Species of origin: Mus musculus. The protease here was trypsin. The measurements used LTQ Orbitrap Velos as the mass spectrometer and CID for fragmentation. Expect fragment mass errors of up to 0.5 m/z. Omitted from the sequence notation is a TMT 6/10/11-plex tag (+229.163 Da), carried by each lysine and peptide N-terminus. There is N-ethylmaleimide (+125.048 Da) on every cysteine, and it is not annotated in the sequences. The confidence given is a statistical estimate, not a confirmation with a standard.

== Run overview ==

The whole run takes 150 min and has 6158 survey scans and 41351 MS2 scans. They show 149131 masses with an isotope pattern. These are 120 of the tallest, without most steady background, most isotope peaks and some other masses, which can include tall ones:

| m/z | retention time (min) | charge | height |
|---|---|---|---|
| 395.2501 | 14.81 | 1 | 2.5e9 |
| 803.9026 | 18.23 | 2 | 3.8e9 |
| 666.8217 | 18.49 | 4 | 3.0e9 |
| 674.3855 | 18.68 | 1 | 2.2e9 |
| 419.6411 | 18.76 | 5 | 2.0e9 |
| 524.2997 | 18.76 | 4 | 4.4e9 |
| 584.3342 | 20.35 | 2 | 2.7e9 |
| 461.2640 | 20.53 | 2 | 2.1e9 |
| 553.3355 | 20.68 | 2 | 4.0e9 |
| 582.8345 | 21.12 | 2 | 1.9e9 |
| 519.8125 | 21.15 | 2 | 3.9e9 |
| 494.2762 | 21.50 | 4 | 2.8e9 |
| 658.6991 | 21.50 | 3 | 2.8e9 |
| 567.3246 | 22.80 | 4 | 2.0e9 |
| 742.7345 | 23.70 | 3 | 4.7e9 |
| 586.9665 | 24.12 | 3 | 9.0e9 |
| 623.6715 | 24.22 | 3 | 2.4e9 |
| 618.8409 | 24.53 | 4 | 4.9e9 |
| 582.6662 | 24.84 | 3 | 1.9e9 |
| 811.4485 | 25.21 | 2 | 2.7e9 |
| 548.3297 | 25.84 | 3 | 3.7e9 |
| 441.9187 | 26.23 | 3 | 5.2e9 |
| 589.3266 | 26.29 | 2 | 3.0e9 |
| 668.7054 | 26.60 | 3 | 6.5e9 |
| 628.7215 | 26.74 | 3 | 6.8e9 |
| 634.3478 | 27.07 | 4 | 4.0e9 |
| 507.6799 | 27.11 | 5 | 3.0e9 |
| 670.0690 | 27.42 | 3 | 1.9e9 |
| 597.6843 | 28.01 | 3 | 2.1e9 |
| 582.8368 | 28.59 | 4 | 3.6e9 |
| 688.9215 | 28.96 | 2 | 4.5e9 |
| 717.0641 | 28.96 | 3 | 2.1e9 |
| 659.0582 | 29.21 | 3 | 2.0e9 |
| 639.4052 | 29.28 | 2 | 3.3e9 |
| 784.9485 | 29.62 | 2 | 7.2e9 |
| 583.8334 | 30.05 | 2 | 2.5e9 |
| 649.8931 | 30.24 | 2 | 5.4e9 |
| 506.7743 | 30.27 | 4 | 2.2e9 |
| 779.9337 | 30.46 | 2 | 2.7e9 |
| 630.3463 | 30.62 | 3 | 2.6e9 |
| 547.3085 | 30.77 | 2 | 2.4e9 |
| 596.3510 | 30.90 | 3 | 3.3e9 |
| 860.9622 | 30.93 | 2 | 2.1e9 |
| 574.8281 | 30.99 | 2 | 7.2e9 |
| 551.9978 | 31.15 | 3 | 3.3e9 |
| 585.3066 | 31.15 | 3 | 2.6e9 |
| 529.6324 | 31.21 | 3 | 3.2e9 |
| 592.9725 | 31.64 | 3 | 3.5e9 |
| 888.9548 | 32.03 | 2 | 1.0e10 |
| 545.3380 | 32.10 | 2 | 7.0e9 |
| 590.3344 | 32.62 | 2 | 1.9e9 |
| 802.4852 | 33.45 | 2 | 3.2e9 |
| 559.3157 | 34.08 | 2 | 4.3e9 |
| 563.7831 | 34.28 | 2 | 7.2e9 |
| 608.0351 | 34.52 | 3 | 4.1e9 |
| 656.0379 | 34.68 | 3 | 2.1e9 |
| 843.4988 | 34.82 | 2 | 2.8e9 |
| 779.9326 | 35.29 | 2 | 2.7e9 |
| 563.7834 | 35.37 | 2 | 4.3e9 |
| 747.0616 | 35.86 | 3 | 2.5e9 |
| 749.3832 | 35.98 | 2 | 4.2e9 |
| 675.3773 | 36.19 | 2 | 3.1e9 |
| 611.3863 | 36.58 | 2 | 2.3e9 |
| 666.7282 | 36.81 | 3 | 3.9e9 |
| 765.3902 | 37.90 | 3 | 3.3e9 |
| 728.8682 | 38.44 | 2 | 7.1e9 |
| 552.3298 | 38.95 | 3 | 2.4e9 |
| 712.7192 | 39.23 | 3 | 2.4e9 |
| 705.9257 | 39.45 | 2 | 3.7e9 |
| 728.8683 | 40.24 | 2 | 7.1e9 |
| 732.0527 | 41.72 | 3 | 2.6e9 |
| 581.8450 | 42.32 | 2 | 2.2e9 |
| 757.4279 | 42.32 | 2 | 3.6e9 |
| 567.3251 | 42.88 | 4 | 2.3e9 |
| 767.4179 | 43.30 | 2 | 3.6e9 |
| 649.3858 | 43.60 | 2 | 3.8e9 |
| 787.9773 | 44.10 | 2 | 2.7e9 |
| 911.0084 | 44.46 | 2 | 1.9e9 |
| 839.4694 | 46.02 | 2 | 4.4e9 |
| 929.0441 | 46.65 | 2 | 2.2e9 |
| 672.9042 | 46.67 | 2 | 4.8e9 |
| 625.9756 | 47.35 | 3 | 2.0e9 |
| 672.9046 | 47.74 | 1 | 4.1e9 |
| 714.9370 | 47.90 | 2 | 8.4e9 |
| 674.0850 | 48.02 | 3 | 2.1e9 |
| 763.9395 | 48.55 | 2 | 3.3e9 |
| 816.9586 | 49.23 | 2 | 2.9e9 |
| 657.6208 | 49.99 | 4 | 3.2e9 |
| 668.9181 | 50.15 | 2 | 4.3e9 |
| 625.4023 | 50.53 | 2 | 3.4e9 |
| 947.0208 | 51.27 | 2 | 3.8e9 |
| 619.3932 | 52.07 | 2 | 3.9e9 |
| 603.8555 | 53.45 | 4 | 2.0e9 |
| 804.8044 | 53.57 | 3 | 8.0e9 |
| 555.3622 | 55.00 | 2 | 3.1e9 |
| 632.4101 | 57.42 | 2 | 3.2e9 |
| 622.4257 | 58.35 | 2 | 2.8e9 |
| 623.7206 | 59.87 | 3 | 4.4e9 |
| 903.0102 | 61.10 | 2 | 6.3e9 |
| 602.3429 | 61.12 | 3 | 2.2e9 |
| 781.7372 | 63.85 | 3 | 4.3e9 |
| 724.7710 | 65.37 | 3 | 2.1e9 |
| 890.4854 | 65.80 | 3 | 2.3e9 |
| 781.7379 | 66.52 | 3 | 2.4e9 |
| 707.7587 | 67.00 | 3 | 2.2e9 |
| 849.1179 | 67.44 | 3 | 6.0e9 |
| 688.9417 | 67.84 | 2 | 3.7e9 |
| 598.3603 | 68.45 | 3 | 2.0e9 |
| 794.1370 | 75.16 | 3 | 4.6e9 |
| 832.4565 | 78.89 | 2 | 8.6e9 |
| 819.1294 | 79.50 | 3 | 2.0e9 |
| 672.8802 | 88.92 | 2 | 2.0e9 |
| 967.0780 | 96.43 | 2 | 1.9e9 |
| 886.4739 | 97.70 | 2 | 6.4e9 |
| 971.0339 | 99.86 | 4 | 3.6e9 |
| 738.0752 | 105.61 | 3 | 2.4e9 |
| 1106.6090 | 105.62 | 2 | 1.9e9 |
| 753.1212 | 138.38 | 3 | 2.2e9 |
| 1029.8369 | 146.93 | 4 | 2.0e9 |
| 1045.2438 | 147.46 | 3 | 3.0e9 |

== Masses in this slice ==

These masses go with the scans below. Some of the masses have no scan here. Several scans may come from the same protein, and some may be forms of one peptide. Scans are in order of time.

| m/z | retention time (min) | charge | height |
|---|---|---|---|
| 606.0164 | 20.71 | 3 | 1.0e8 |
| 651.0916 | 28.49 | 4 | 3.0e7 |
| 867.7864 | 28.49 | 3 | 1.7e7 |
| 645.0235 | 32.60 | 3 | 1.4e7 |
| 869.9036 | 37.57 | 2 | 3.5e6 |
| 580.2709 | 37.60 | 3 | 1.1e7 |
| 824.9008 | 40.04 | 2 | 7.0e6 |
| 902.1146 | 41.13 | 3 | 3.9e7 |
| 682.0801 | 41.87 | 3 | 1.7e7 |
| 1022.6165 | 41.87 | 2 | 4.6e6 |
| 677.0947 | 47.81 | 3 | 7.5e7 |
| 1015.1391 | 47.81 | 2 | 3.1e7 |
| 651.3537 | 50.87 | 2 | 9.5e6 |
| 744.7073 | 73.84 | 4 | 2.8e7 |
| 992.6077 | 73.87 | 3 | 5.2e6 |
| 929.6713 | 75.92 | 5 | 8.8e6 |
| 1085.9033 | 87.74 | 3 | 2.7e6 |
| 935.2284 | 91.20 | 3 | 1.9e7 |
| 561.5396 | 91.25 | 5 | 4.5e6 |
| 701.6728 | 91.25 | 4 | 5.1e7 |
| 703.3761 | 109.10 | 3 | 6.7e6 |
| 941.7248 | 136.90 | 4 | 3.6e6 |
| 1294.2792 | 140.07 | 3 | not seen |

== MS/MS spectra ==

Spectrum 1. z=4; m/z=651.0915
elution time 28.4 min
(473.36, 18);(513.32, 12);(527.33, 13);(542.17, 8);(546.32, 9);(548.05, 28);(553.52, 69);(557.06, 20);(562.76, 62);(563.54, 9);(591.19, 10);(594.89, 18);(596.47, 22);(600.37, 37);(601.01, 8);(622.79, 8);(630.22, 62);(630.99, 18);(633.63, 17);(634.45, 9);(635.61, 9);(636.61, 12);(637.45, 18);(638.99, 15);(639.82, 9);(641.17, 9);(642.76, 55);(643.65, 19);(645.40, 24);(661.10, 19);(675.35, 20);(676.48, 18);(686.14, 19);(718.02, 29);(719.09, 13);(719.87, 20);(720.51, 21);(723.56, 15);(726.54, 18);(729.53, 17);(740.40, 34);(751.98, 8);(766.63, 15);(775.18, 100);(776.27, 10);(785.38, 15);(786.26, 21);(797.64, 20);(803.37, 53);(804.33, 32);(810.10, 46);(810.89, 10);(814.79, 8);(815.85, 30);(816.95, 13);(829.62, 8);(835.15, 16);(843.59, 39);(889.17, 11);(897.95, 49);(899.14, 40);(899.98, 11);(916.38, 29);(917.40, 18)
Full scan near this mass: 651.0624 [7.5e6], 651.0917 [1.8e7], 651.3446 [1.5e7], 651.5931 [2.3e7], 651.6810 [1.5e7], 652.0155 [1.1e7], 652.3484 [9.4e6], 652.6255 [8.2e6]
Proposed peptides:
1) SLGSMKEENNHLQEELER (99%)
Explained peaks: {"y4": 546.32, "y5": 675.35, "y6": 803.37, "y7": 916.38, "b9²⁺": 718.02, "b10²⁺": 775.18, "b11²⁺": 843.59, "b11³⁺": 562.76, "b12³⁺": 600.37, "b17³⁺": 810.10, "y6 iso1": 804.33, "y7 iso1": 917.40}

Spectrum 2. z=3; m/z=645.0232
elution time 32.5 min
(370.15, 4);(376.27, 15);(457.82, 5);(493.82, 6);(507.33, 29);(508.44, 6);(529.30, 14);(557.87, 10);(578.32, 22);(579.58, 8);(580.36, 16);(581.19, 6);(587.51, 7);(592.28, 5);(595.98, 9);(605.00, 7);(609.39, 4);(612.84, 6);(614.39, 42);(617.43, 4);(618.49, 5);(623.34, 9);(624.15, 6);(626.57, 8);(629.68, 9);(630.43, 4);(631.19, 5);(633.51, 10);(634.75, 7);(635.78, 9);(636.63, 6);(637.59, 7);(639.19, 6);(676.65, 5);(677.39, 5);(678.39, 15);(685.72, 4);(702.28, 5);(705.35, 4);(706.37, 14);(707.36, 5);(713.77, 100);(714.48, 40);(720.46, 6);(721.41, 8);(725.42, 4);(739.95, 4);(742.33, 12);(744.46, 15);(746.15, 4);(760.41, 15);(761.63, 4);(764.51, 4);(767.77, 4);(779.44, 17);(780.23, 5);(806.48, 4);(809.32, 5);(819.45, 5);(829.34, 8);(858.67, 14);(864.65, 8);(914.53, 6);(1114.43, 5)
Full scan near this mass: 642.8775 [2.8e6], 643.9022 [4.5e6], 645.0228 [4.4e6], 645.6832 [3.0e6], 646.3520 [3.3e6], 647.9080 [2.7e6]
Proposed peptides:
1) SLESNPEQLQAMK (99%)
Explained peaks: {"y1": 376.27, "y2": 507.33, "y3": 578.32, "y4": 706.37, "y5": 819.45, "y8²⁺": 587.51, "b5": 760.41, "b7²⁺": 493.82, "b8²⁺": 557.87, "b9²⁺": 614.39, "b10²⁺": 678.39, "b11²⁺": 713.77, "b12²⁺": 779.44, "b5-H2O": 742.33, "y2 iso1": 508.44, "y4 iso1": 707.36}

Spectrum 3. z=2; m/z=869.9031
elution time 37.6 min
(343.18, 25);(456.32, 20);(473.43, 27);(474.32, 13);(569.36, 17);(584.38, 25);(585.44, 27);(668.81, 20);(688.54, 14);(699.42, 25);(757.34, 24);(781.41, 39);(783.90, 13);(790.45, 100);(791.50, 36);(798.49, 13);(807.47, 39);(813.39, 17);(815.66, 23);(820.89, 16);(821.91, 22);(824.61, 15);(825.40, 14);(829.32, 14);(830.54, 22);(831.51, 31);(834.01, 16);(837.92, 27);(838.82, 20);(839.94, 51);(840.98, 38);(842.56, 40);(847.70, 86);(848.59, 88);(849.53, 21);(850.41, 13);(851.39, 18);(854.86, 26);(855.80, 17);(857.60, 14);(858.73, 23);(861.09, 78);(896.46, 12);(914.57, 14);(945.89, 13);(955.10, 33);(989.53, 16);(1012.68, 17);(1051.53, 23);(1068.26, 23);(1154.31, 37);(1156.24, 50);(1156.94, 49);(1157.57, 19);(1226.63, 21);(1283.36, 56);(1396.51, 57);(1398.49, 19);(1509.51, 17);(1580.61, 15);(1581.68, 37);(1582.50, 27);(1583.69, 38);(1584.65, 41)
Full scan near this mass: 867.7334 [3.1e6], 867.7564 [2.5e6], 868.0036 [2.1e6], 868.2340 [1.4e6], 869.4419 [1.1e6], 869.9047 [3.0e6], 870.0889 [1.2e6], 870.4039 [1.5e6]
Proposed peptides:
1) IIECTHCGCR (99%)
Explained peaks: {"y7": 1154.31, "y8": 1283.36, "y9": 1396.51, "b1": 343.18, "b2": 456.32, "b3": 585.44, "b4": 813.39, "b5": 914.57, "b6": 1051.53, "b8²⁺": 668.81, "b5-H2O": 896.46, "prec-H2O²⁺": 861.09}

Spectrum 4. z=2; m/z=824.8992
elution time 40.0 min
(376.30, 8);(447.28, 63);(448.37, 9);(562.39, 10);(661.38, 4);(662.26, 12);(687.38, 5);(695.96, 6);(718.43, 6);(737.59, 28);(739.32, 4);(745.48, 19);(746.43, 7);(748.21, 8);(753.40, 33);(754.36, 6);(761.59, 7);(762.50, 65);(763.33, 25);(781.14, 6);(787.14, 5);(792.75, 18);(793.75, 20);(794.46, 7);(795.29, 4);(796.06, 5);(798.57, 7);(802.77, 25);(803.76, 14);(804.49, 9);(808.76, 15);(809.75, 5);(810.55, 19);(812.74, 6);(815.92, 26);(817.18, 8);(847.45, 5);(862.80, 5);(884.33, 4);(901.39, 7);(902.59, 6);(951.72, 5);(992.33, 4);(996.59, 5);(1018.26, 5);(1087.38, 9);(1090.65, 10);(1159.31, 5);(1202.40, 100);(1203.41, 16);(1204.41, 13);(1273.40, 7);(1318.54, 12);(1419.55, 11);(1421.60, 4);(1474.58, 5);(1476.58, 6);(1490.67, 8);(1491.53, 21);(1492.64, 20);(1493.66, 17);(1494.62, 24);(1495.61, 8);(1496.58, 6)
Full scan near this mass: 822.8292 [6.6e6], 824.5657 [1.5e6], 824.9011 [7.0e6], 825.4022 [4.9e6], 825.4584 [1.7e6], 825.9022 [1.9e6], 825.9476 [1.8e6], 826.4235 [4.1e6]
Proposed peptides:
1) TCCNWDAK (99%)
Explained peaks: {"y1": 376.30, "y2": 447.28, "y3": 562.39, "y4": 748.21, "y6": 1090.65, "y7": 1318.54, "b3": 787.14, "b4": 901.39, "b5": 1087.38, "b6": 1202.40, "b7": 1273.40, "b4-NH3": 884.33, "prec-H2O²⁺": 815.92, "y2 iso1": 448.37, "b6 iso1": 1203.41}

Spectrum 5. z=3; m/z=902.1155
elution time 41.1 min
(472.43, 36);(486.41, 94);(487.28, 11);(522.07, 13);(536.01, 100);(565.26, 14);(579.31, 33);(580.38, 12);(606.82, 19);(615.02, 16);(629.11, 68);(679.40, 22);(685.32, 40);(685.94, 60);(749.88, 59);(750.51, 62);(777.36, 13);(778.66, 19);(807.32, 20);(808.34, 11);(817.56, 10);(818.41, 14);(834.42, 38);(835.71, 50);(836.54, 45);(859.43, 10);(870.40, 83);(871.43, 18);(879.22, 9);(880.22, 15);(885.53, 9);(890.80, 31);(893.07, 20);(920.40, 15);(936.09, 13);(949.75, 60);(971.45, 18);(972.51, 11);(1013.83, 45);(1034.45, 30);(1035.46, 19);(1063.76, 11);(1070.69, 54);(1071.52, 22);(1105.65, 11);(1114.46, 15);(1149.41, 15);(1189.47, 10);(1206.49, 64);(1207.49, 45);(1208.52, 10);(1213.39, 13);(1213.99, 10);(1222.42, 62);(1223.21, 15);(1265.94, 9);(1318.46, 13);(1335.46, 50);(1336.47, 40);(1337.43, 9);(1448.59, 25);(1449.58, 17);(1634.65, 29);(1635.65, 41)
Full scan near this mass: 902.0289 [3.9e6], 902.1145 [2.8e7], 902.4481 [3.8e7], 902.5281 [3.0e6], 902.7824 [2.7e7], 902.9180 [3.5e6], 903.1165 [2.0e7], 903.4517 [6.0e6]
Proposed peptides:
1) SYVPTGHVWLEGDNLQNSTDSR (99%)
Explained peaks: {"y5": 565.26, "y6": 679.40, "y7": 807.32, "y8": 920.40, "y9": 1034.45, "y10": 1149.41, "y11": 1206.49, "y12": 1335.46, "y13": 1448.59, "y14": 1634.65, "y16²⁺": 936.09, "y19²⁺": 1063.76, "b3": 579.31, "b5": 777.36, "b6": 834.42, "b7": 971.45, "b7²⁺": 486.41, "b8²⁺": 536.01, "b9²⁺": 629.11, "b10²⁺": 685.32, "b11²⁺": 749.88, "b12²⁺": 778.66, "b13²⁺": 835.71, "b14²⁺": 893.07, "b15²⁺": 949.75, "b16²⁺": 1013.83, "b17²⁺": 1070.69, "b18²⁺": 1114.46, "b20²⁺": 1222.42, "b21²⁺": 1265.94, "y11-NH3": 1189.47, "b3 iso1": 580.38, "y7 iso1": 808.34, "b7 iso1": 972.51, "y9 iso1": 1035.46, "y11 iso1": 1207.49, "y12 iso1": 1336.47, "y13 iso1": 1449.58}

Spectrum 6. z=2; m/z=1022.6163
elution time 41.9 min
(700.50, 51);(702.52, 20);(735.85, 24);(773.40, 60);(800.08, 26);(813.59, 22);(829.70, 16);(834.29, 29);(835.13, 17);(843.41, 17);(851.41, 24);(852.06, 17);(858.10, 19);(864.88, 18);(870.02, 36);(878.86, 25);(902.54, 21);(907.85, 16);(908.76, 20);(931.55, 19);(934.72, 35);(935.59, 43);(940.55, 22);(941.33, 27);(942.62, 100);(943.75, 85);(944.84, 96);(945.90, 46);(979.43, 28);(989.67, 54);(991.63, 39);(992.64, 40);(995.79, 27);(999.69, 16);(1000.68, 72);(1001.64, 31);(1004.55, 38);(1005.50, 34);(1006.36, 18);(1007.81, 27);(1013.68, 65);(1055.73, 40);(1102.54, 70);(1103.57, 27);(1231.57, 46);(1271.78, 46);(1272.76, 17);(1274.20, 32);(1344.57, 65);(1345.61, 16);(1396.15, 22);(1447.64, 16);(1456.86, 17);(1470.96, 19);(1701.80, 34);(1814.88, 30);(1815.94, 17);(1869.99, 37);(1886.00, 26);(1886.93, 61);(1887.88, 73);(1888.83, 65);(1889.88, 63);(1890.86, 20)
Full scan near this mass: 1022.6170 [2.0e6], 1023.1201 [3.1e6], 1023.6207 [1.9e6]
Proposed peptides:
1) LKLELSEAQQSALR (99%)
Explained peaks: {"y6": 702.52, "y7": 773.40, "y8": 902.54, "y9": 989.67, "y10": 1102.54, "y11": 1231.57, "y12": 1344.57, "y13": 1701.80, "y13²⁺": 851.41, "b2": 700.50, "b3": 813.59, "b4": 942.62, "b5": 1055.73, "b7": 1271.78, "b9": 1470.96, "b10²⁺": 800.08, "b13": 1869.99, "b13²⁺": 935.59, "prec-H2O²⁺": 1013.68, "y10 iso1": 1103.57, "b7 iso1": 1272.76, "y12 iso1": 1345.61}

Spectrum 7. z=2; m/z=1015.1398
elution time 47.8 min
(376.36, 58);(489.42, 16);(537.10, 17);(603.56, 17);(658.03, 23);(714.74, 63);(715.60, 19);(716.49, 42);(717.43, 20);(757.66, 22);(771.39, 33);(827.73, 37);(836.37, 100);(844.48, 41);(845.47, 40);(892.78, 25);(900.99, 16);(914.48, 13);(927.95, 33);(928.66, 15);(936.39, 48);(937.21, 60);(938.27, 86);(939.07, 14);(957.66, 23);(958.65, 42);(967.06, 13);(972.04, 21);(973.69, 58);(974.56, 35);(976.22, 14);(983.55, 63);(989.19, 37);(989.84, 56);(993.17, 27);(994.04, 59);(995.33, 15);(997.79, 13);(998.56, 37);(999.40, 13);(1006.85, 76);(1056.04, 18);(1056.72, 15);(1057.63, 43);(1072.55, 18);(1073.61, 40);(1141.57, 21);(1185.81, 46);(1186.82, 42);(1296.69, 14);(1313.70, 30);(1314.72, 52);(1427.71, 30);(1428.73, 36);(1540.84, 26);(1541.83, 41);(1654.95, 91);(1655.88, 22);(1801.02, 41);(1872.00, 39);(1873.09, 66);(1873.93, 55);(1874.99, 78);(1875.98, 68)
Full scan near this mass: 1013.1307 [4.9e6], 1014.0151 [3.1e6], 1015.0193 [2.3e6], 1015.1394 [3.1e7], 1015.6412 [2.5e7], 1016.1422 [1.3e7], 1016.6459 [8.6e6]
Proposed peptides:
1) EKQEVLQNLLK (99%)
Explained peaks: {"y1": 376.36, "y2": 489.42, "y6": 957.66, "y7": 1056.72, "y8": 1185.81, "y10²⁺": 836.37, "b4": 973.69, "b5": 1072.55, "b5²⁺": 537.10, "b9": 1540.84, "y4 or b2": 716.49, "b3 or y5": 844.48, "y9 or b7": 1313.70, "b4 iso1": 974.56, "y8 iso1": 1186.82}

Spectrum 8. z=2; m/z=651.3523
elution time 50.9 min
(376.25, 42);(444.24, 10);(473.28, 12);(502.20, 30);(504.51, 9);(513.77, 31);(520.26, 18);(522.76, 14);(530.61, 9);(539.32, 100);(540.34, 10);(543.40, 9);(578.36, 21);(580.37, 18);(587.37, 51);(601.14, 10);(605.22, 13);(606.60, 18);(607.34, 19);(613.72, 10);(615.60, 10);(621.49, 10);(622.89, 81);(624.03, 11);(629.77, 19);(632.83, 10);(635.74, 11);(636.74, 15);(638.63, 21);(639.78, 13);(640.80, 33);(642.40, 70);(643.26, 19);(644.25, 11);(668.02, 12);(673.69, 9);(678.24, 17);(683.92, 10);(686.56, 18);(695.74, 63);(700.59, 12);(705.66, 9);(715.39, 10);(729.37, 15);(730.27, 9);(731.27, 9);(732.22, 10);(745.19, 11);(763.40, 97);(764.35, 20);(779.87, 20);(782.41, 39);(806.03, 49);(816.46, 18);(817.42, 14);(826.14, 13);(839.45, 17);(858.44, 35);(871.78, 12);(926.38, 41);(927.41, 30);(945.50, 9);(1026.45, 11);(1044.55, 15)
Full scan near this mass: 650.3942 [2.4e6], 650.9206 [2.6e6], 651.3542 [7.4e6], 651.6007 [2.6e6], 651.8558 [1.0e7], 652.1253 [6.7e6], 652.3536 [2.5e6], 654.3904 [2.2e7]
Proposed peptides: unassigned

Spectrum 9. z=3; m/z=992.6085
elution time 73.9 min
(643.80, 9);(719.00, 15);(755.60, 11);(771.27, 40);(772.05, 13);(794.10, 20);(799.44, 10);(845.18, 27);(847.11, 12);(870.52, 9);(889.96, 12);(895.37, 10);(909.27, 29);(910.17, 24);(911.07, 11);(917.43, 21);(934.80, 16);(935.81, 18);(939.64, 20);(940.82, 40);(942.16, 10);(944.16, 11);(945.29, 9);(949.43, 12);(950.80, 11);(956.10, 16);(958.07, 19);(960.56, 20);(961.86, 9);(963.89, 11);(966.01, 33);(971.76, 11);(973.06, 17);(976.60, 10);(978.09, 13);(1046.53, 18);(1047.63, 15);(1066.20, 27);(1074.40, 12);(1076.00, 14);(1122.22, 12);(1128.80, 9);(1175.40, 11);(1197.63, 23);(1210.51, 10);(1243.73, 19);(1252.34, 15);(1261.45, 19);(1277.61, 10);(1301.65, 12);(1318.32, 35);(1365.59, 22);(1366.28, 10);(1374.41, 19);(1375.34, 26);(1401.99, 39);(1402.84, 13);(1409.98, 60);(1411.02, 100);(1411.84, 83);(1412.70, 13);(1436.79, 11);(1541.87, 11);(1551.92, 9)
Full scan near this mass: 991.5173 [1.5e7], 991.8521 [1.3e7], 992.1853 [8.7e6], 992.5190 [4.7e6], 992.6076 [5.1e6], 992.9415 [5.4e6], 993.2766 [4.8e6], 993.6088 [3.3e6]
Proposed peptides:
1) LIQLNQEKDFEIAELKK (90%)
Explained peaks: {"y5": 1046.53, "b6": 939.64, "b9²⁺": 771.27, "b11²⁺": 909.27, "b12²⁺": 966.01, "b15²⁺": 1122.22, "y5 iso1": 1047.63}

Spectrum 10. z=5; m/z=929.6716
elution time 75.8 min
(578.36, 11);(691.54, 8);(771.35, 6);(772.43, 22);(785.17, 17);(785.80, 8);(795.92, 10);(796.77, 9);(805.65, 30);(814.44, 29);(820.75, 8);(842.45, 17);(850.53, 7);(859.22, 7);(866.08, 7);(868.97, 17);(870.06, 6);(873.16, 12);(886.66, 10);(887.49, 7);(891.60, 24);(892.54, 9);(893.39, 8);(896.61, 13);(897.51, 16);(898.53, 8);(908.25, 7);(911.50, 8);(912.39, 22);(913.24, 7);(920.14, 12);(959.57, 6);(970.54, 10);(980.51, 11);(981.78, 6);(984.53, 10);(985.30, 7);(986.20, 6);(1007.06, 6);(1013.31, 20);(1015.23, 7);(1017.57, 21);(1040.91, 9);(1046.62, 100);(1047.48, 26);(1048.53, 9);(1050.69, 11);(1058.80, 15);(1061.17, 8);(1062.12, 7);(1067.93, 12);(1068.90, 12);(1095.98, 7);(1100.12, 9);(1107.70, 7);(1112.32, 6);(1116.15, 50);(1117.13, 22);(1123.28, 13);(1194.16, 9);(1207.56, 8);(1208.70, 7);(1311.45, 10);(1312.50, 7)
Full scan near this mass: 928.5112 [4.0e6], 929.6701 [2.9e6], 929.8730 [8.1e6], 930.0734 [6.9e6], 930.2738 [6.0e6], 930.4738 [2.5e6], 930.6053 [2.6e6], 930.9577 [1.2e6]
Proposed peptides: none found

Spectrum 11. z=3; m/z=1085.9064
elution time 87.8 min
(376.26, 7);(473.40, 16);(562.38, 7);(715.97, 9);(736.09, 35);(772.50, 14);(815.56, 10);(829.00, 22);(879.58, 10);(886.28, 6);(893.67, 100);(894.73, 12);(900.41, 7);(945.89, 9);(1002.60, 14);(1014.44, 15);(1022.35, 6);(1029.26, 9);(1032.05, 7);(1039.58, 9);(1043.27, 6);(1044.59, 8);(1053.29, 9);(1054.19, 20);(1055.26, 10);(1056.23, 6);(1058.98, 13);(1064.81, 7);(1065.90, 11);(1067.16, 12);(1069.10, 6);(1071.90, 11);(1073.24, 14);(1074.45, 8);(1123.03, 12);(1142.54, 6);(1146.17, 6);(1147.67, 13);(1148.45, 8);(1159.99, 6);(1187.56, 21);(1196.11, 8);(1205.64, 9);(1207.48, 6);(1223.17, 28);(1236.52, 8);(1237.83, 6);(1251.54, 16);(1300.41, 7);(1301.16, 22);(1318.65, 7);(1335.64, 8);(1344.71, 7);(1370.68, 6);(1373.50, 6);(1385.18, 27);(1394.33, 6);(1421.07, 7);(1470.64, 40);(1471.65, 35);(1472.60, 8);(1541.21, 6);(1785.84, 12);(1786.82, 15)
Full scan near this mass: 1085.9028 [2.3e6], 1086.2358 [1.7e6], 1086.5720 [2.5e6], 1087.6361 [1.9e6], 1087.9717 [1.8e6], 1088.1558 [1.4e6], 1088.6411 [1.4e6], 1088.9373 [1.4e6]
Proposed peptides:
1) ADCSNIDKILEPPEGQDEGVWK (90%)
Explained peaks: {"y1": 376.26, "y2": 562.38, "y10": 1373.50, "y11": 1470.64, "y11²⁺": 736.09, "y20²⁺": 1421.07, "b7": 1073.24, "b8²⁺": 715.97, "b9²⁺": 772.50, "b10²⁺": 829.00, "b11": 1785.84, "b11²⁺": 893.67, "b17-H2O²⁺": 1196.11, "b16²⁺ or y8": 1147.67, "y11 iso1": 1471.65, "b11 iso1": 1786.82}

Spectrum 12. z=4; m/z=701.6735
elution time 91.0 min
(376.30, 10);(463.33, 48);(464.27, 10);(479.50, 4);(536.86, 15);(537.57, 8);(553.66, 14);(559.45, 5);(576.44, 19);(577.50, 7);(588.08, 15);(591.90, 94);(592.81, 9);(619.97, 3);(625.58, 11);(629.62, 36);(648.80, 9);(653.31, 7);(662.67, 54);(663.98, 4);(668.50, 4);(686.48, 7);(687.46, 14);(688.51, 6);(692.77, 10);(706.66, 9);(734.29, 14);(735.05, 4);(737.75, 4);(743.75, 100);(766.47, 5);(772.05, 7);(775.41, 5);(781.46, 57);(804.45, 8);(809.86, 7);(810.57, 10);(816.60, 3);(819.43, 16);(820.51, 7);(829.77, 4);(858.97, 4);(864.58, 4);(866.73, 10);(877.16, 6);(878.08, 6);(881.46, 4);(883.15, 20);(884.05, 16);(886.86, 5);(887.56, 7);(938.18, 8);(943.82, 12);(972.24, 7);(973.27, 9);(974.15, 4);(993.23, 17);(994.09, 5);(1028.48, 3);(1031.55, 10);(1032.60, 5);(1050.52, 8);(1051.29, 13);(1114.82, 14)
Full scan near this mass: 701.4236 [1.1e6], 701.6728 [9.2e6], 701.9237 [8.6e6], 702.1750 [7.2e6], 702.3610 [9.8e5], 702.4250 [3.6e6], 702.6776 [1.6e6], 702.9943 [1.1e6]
Proposed peptides:
1) QKLEDKVEDLVDQLSK (99%)
Explained peaks: {"y1": 376.30, "y2": 463.33, "y3": 576.44, "y5": 819.43, "y7": 1031.55, "y11²⁺": 866.73, "b5²⁺": 536.86, "b8²⁺": 829.77, "b8³⁺": 553.66, "b9³⁺": 591.90, "b10²⁺": 943.82, "b11²⁺": 993.23, "b11³⁺": 662.67, "b12²⁺": 1050.52, "b13²⁺": 1114.82, "b13³⁺": 743.75, "b14³⁺": 781.46, "y4-H2O": 686.48, "b9-H2O²⁺": 878.08, "b10³⁺ or y9-H2O²⁺": 629.62, "y4-NH3 or a2": 687.46, "y2 iso1": 464.27, "y3 iso1": 577.50, "y7 iso1": 1032.60}

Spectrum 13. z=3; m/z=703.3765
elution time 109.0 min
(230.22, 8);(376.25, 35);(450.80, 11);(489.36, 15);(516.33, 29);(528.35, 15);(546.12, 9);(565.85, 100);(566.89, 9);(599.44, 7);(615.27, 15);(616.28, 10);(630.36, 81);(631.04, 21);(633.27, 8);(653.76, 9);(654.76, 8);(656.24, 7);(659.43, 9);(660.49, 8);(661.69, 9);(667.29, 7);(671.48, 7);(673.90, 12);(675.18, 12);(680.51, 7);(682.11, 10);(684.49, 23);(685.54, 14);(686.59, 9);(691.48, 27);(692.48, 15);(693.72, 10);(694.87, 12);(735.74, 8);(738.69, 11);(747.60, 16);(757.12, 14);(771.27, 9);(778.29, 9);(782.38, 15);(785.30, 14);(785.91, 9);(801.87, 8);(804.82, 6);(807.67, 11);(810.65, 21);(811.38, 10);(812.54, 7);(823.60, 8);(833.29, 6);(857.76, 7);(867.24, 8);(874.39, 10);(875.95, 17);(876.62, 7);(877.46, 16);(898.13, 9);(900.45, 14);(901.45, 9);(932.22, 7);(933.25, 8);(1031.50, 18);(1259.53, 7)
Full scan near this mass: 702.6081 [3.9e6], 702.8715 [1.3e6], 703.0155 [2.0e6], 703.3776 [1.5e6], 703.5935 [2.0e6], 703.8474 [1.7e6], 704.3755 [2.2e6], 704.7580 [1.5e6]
Proposed peptides: no reliable match

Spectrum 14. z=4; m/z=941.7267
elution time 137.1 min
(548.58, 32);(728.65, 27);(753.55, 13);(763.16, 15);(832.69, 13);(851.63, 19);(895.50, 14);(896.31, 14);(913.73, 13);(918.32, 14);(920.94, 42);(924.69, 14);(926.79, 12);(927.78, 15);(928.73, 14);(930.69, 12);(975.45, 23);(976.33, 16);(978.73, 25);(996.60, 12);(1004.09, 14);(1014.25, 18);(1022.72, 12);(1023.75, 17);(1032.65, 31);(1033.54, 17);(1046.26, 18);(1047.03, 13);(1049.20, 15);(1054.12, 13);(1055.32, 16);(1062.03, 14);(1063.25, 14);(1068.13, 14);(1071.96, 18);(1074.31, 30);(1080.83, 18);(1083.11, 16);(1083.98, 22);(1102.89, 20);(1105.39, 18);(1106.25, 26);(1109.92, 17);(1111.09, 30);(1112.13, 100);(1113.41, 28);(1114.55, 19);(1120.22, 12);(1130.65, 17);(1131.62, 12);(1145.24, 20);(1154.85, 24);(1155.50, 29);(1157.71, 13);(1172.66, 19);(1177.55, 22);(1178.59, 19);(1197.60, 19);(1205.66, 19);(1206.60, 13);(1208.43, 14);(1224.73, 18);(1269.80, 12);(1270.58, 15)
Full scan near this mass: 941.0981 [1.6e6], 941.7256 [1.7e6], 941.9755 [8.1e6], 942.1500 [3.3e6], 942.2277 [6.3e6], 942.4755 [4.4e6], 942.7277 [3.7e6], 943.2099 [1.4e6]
Proposed peptides:
1) CQTLLTVLQTSGTGSEAGGVNSNQFEELLQER (90%)
Explained peaks: {"y18²⁺": 1004.09, "y19²⁺": 1032.65, "y20²⁺": 1083.11, "y23²⁺": 1205.66, "y24²⁺": 1269.80}

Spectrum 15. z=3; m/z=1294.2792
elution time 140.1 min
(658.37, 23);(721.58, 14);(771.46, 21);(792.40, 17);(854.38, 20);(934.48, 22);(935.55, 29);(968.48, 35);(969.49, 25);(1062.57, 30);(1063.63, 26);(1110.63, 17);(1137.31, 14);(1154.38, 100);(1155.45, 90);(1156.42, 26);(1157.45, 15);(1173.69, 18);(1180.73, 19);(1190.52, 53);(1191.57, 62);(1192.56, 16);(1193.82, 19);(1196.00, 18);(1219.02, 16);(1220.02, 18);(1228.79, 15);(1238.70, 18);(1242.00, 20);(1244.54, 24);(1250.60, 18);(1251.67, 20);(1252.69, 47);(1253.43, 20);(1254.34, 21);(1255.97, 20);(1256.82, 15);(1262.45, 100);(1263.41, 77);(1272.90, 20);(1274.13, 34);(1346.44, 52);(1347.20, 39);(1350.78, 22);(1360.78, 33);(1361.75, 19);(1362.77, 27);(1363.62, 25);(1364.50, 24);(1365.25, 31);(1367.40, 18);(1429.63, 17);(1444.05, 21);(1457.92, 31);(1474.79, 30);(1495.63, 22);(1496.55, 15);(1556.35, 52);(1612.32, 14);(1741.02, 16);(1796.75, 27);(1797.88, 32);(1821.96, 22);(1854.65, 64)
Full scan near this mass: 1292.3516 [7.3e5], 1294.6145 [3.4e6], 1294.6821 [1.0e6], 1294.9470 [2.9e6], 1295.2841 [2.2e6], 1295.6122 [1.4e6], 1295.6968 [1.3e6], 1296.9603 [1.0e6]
Proposed peptides:
1) AQDFYNWPDESFDEMDSTLAVQQYIQQNIR (90%)
Explained peaks: {"y5": 658.37, "y6": 771.46, "y7": 934.48, "y8": 1062.57, "y9": 1190.52, "y11": 1360.78, "y20²⁺": 1193.82, "b5": 854.38, "b6": 968.48, "b8": 1251.67, "b10": 1495.63, "b16²⁺": 1110.63, "b21²⁺": 1346.44, "b25²⁺": 1612.32, "y9-NH3": 1173.69, "b6 iso1": 969.49, "y8 iso1": 1063.63, "y11 iso1": 1361.75, "b10 iso1": 1496.55}

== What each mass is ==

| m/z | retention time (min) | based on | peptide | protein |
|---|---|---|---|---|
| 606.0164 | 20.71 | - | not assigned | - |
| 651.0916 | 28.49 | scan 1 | SLGSMKEENNHLQEELER | Trip11 |
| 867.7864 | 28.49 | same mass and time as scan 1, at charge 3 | SLGSMKEENNHLQEELER | Trip11 |
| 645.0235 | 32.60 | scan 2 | SLESNPEQLQAMK | Mov10 |
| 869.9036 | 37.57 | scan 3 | IIECTHCGCR | Bud31 |
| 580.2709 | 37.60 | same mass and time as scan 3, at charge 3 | IIECTHCGCR | Bud31 |
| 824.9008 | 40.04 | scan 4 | TCCNWDAK | Mov10 |
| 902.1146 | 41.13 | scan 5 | SYVPTGHVWLEGDNLQNSTDSR | Immp1l |
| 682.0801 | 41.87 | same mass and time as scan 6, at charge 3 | LKLELSEAQQSALR | Trip11 |
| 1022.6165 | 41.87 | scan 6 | LKLELSEAQQSALR | Trip11 |
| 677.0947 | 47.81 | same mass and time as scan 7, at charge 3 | EKQEVLQNLLK | Trip11 |
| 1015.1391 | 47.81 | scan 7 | EKQEVLQNLLK | Trip11 |
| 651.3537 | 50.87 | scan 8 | not assigned | - |
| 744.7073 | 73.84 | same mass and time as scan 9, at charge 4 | LIQLNQEKDFEIAELKK | Trip11 |
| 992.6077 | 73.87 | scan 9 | LIQLNQEKDFEIAELKK | Trip11 |
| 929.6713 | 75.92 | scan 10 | not assigned | - |
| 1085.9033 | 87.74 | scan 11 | ADCSNIDKILEPPEGQDEGVWK | Mob4 |
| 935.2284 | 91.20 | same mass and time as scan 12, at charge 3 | QKLEDKVEDLVDQLSK | Trip11 |
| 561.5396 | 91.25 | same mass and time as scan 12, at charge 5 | QKLEDKVEDLVDQLSK | Trip11 |
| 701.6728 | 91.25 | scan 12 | QKLEDKVEDLVDQLSK | Trip11 |
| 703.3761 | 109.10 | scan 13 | not assigned | - |
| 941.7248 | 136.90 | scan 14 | CQTLLTVLQTSGTGSEAGGVNSNQFEELLQER | Trip11 |
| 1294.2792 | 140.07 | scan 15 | AQDFYNWPDESFDEMDSTLAVQQYIQQNIR | Mob4 |

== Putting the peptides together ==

- Scans 1, 6, 7, 9, 12 and 14: 6 peptides of Thyroid hormone receptor interactor 11 (Trip11, B2RY51). These scans cover residues 353-366, 579-594, 761-777, 851-868, 1177-1208 and 1397-1407 of its 1976 residues.
- Scans 2 and 4: 2 peptides of Putative helicase MOV-10 (Mov10, P23249). These scans cover residues 497-509 and 595-602 of its 1004 residues.
- Scans 11 and 15: 2 peptides of MOB-like protein phocein (Mob4, Q6PEB6). These scans cover residues 19-70 of its 225 residues.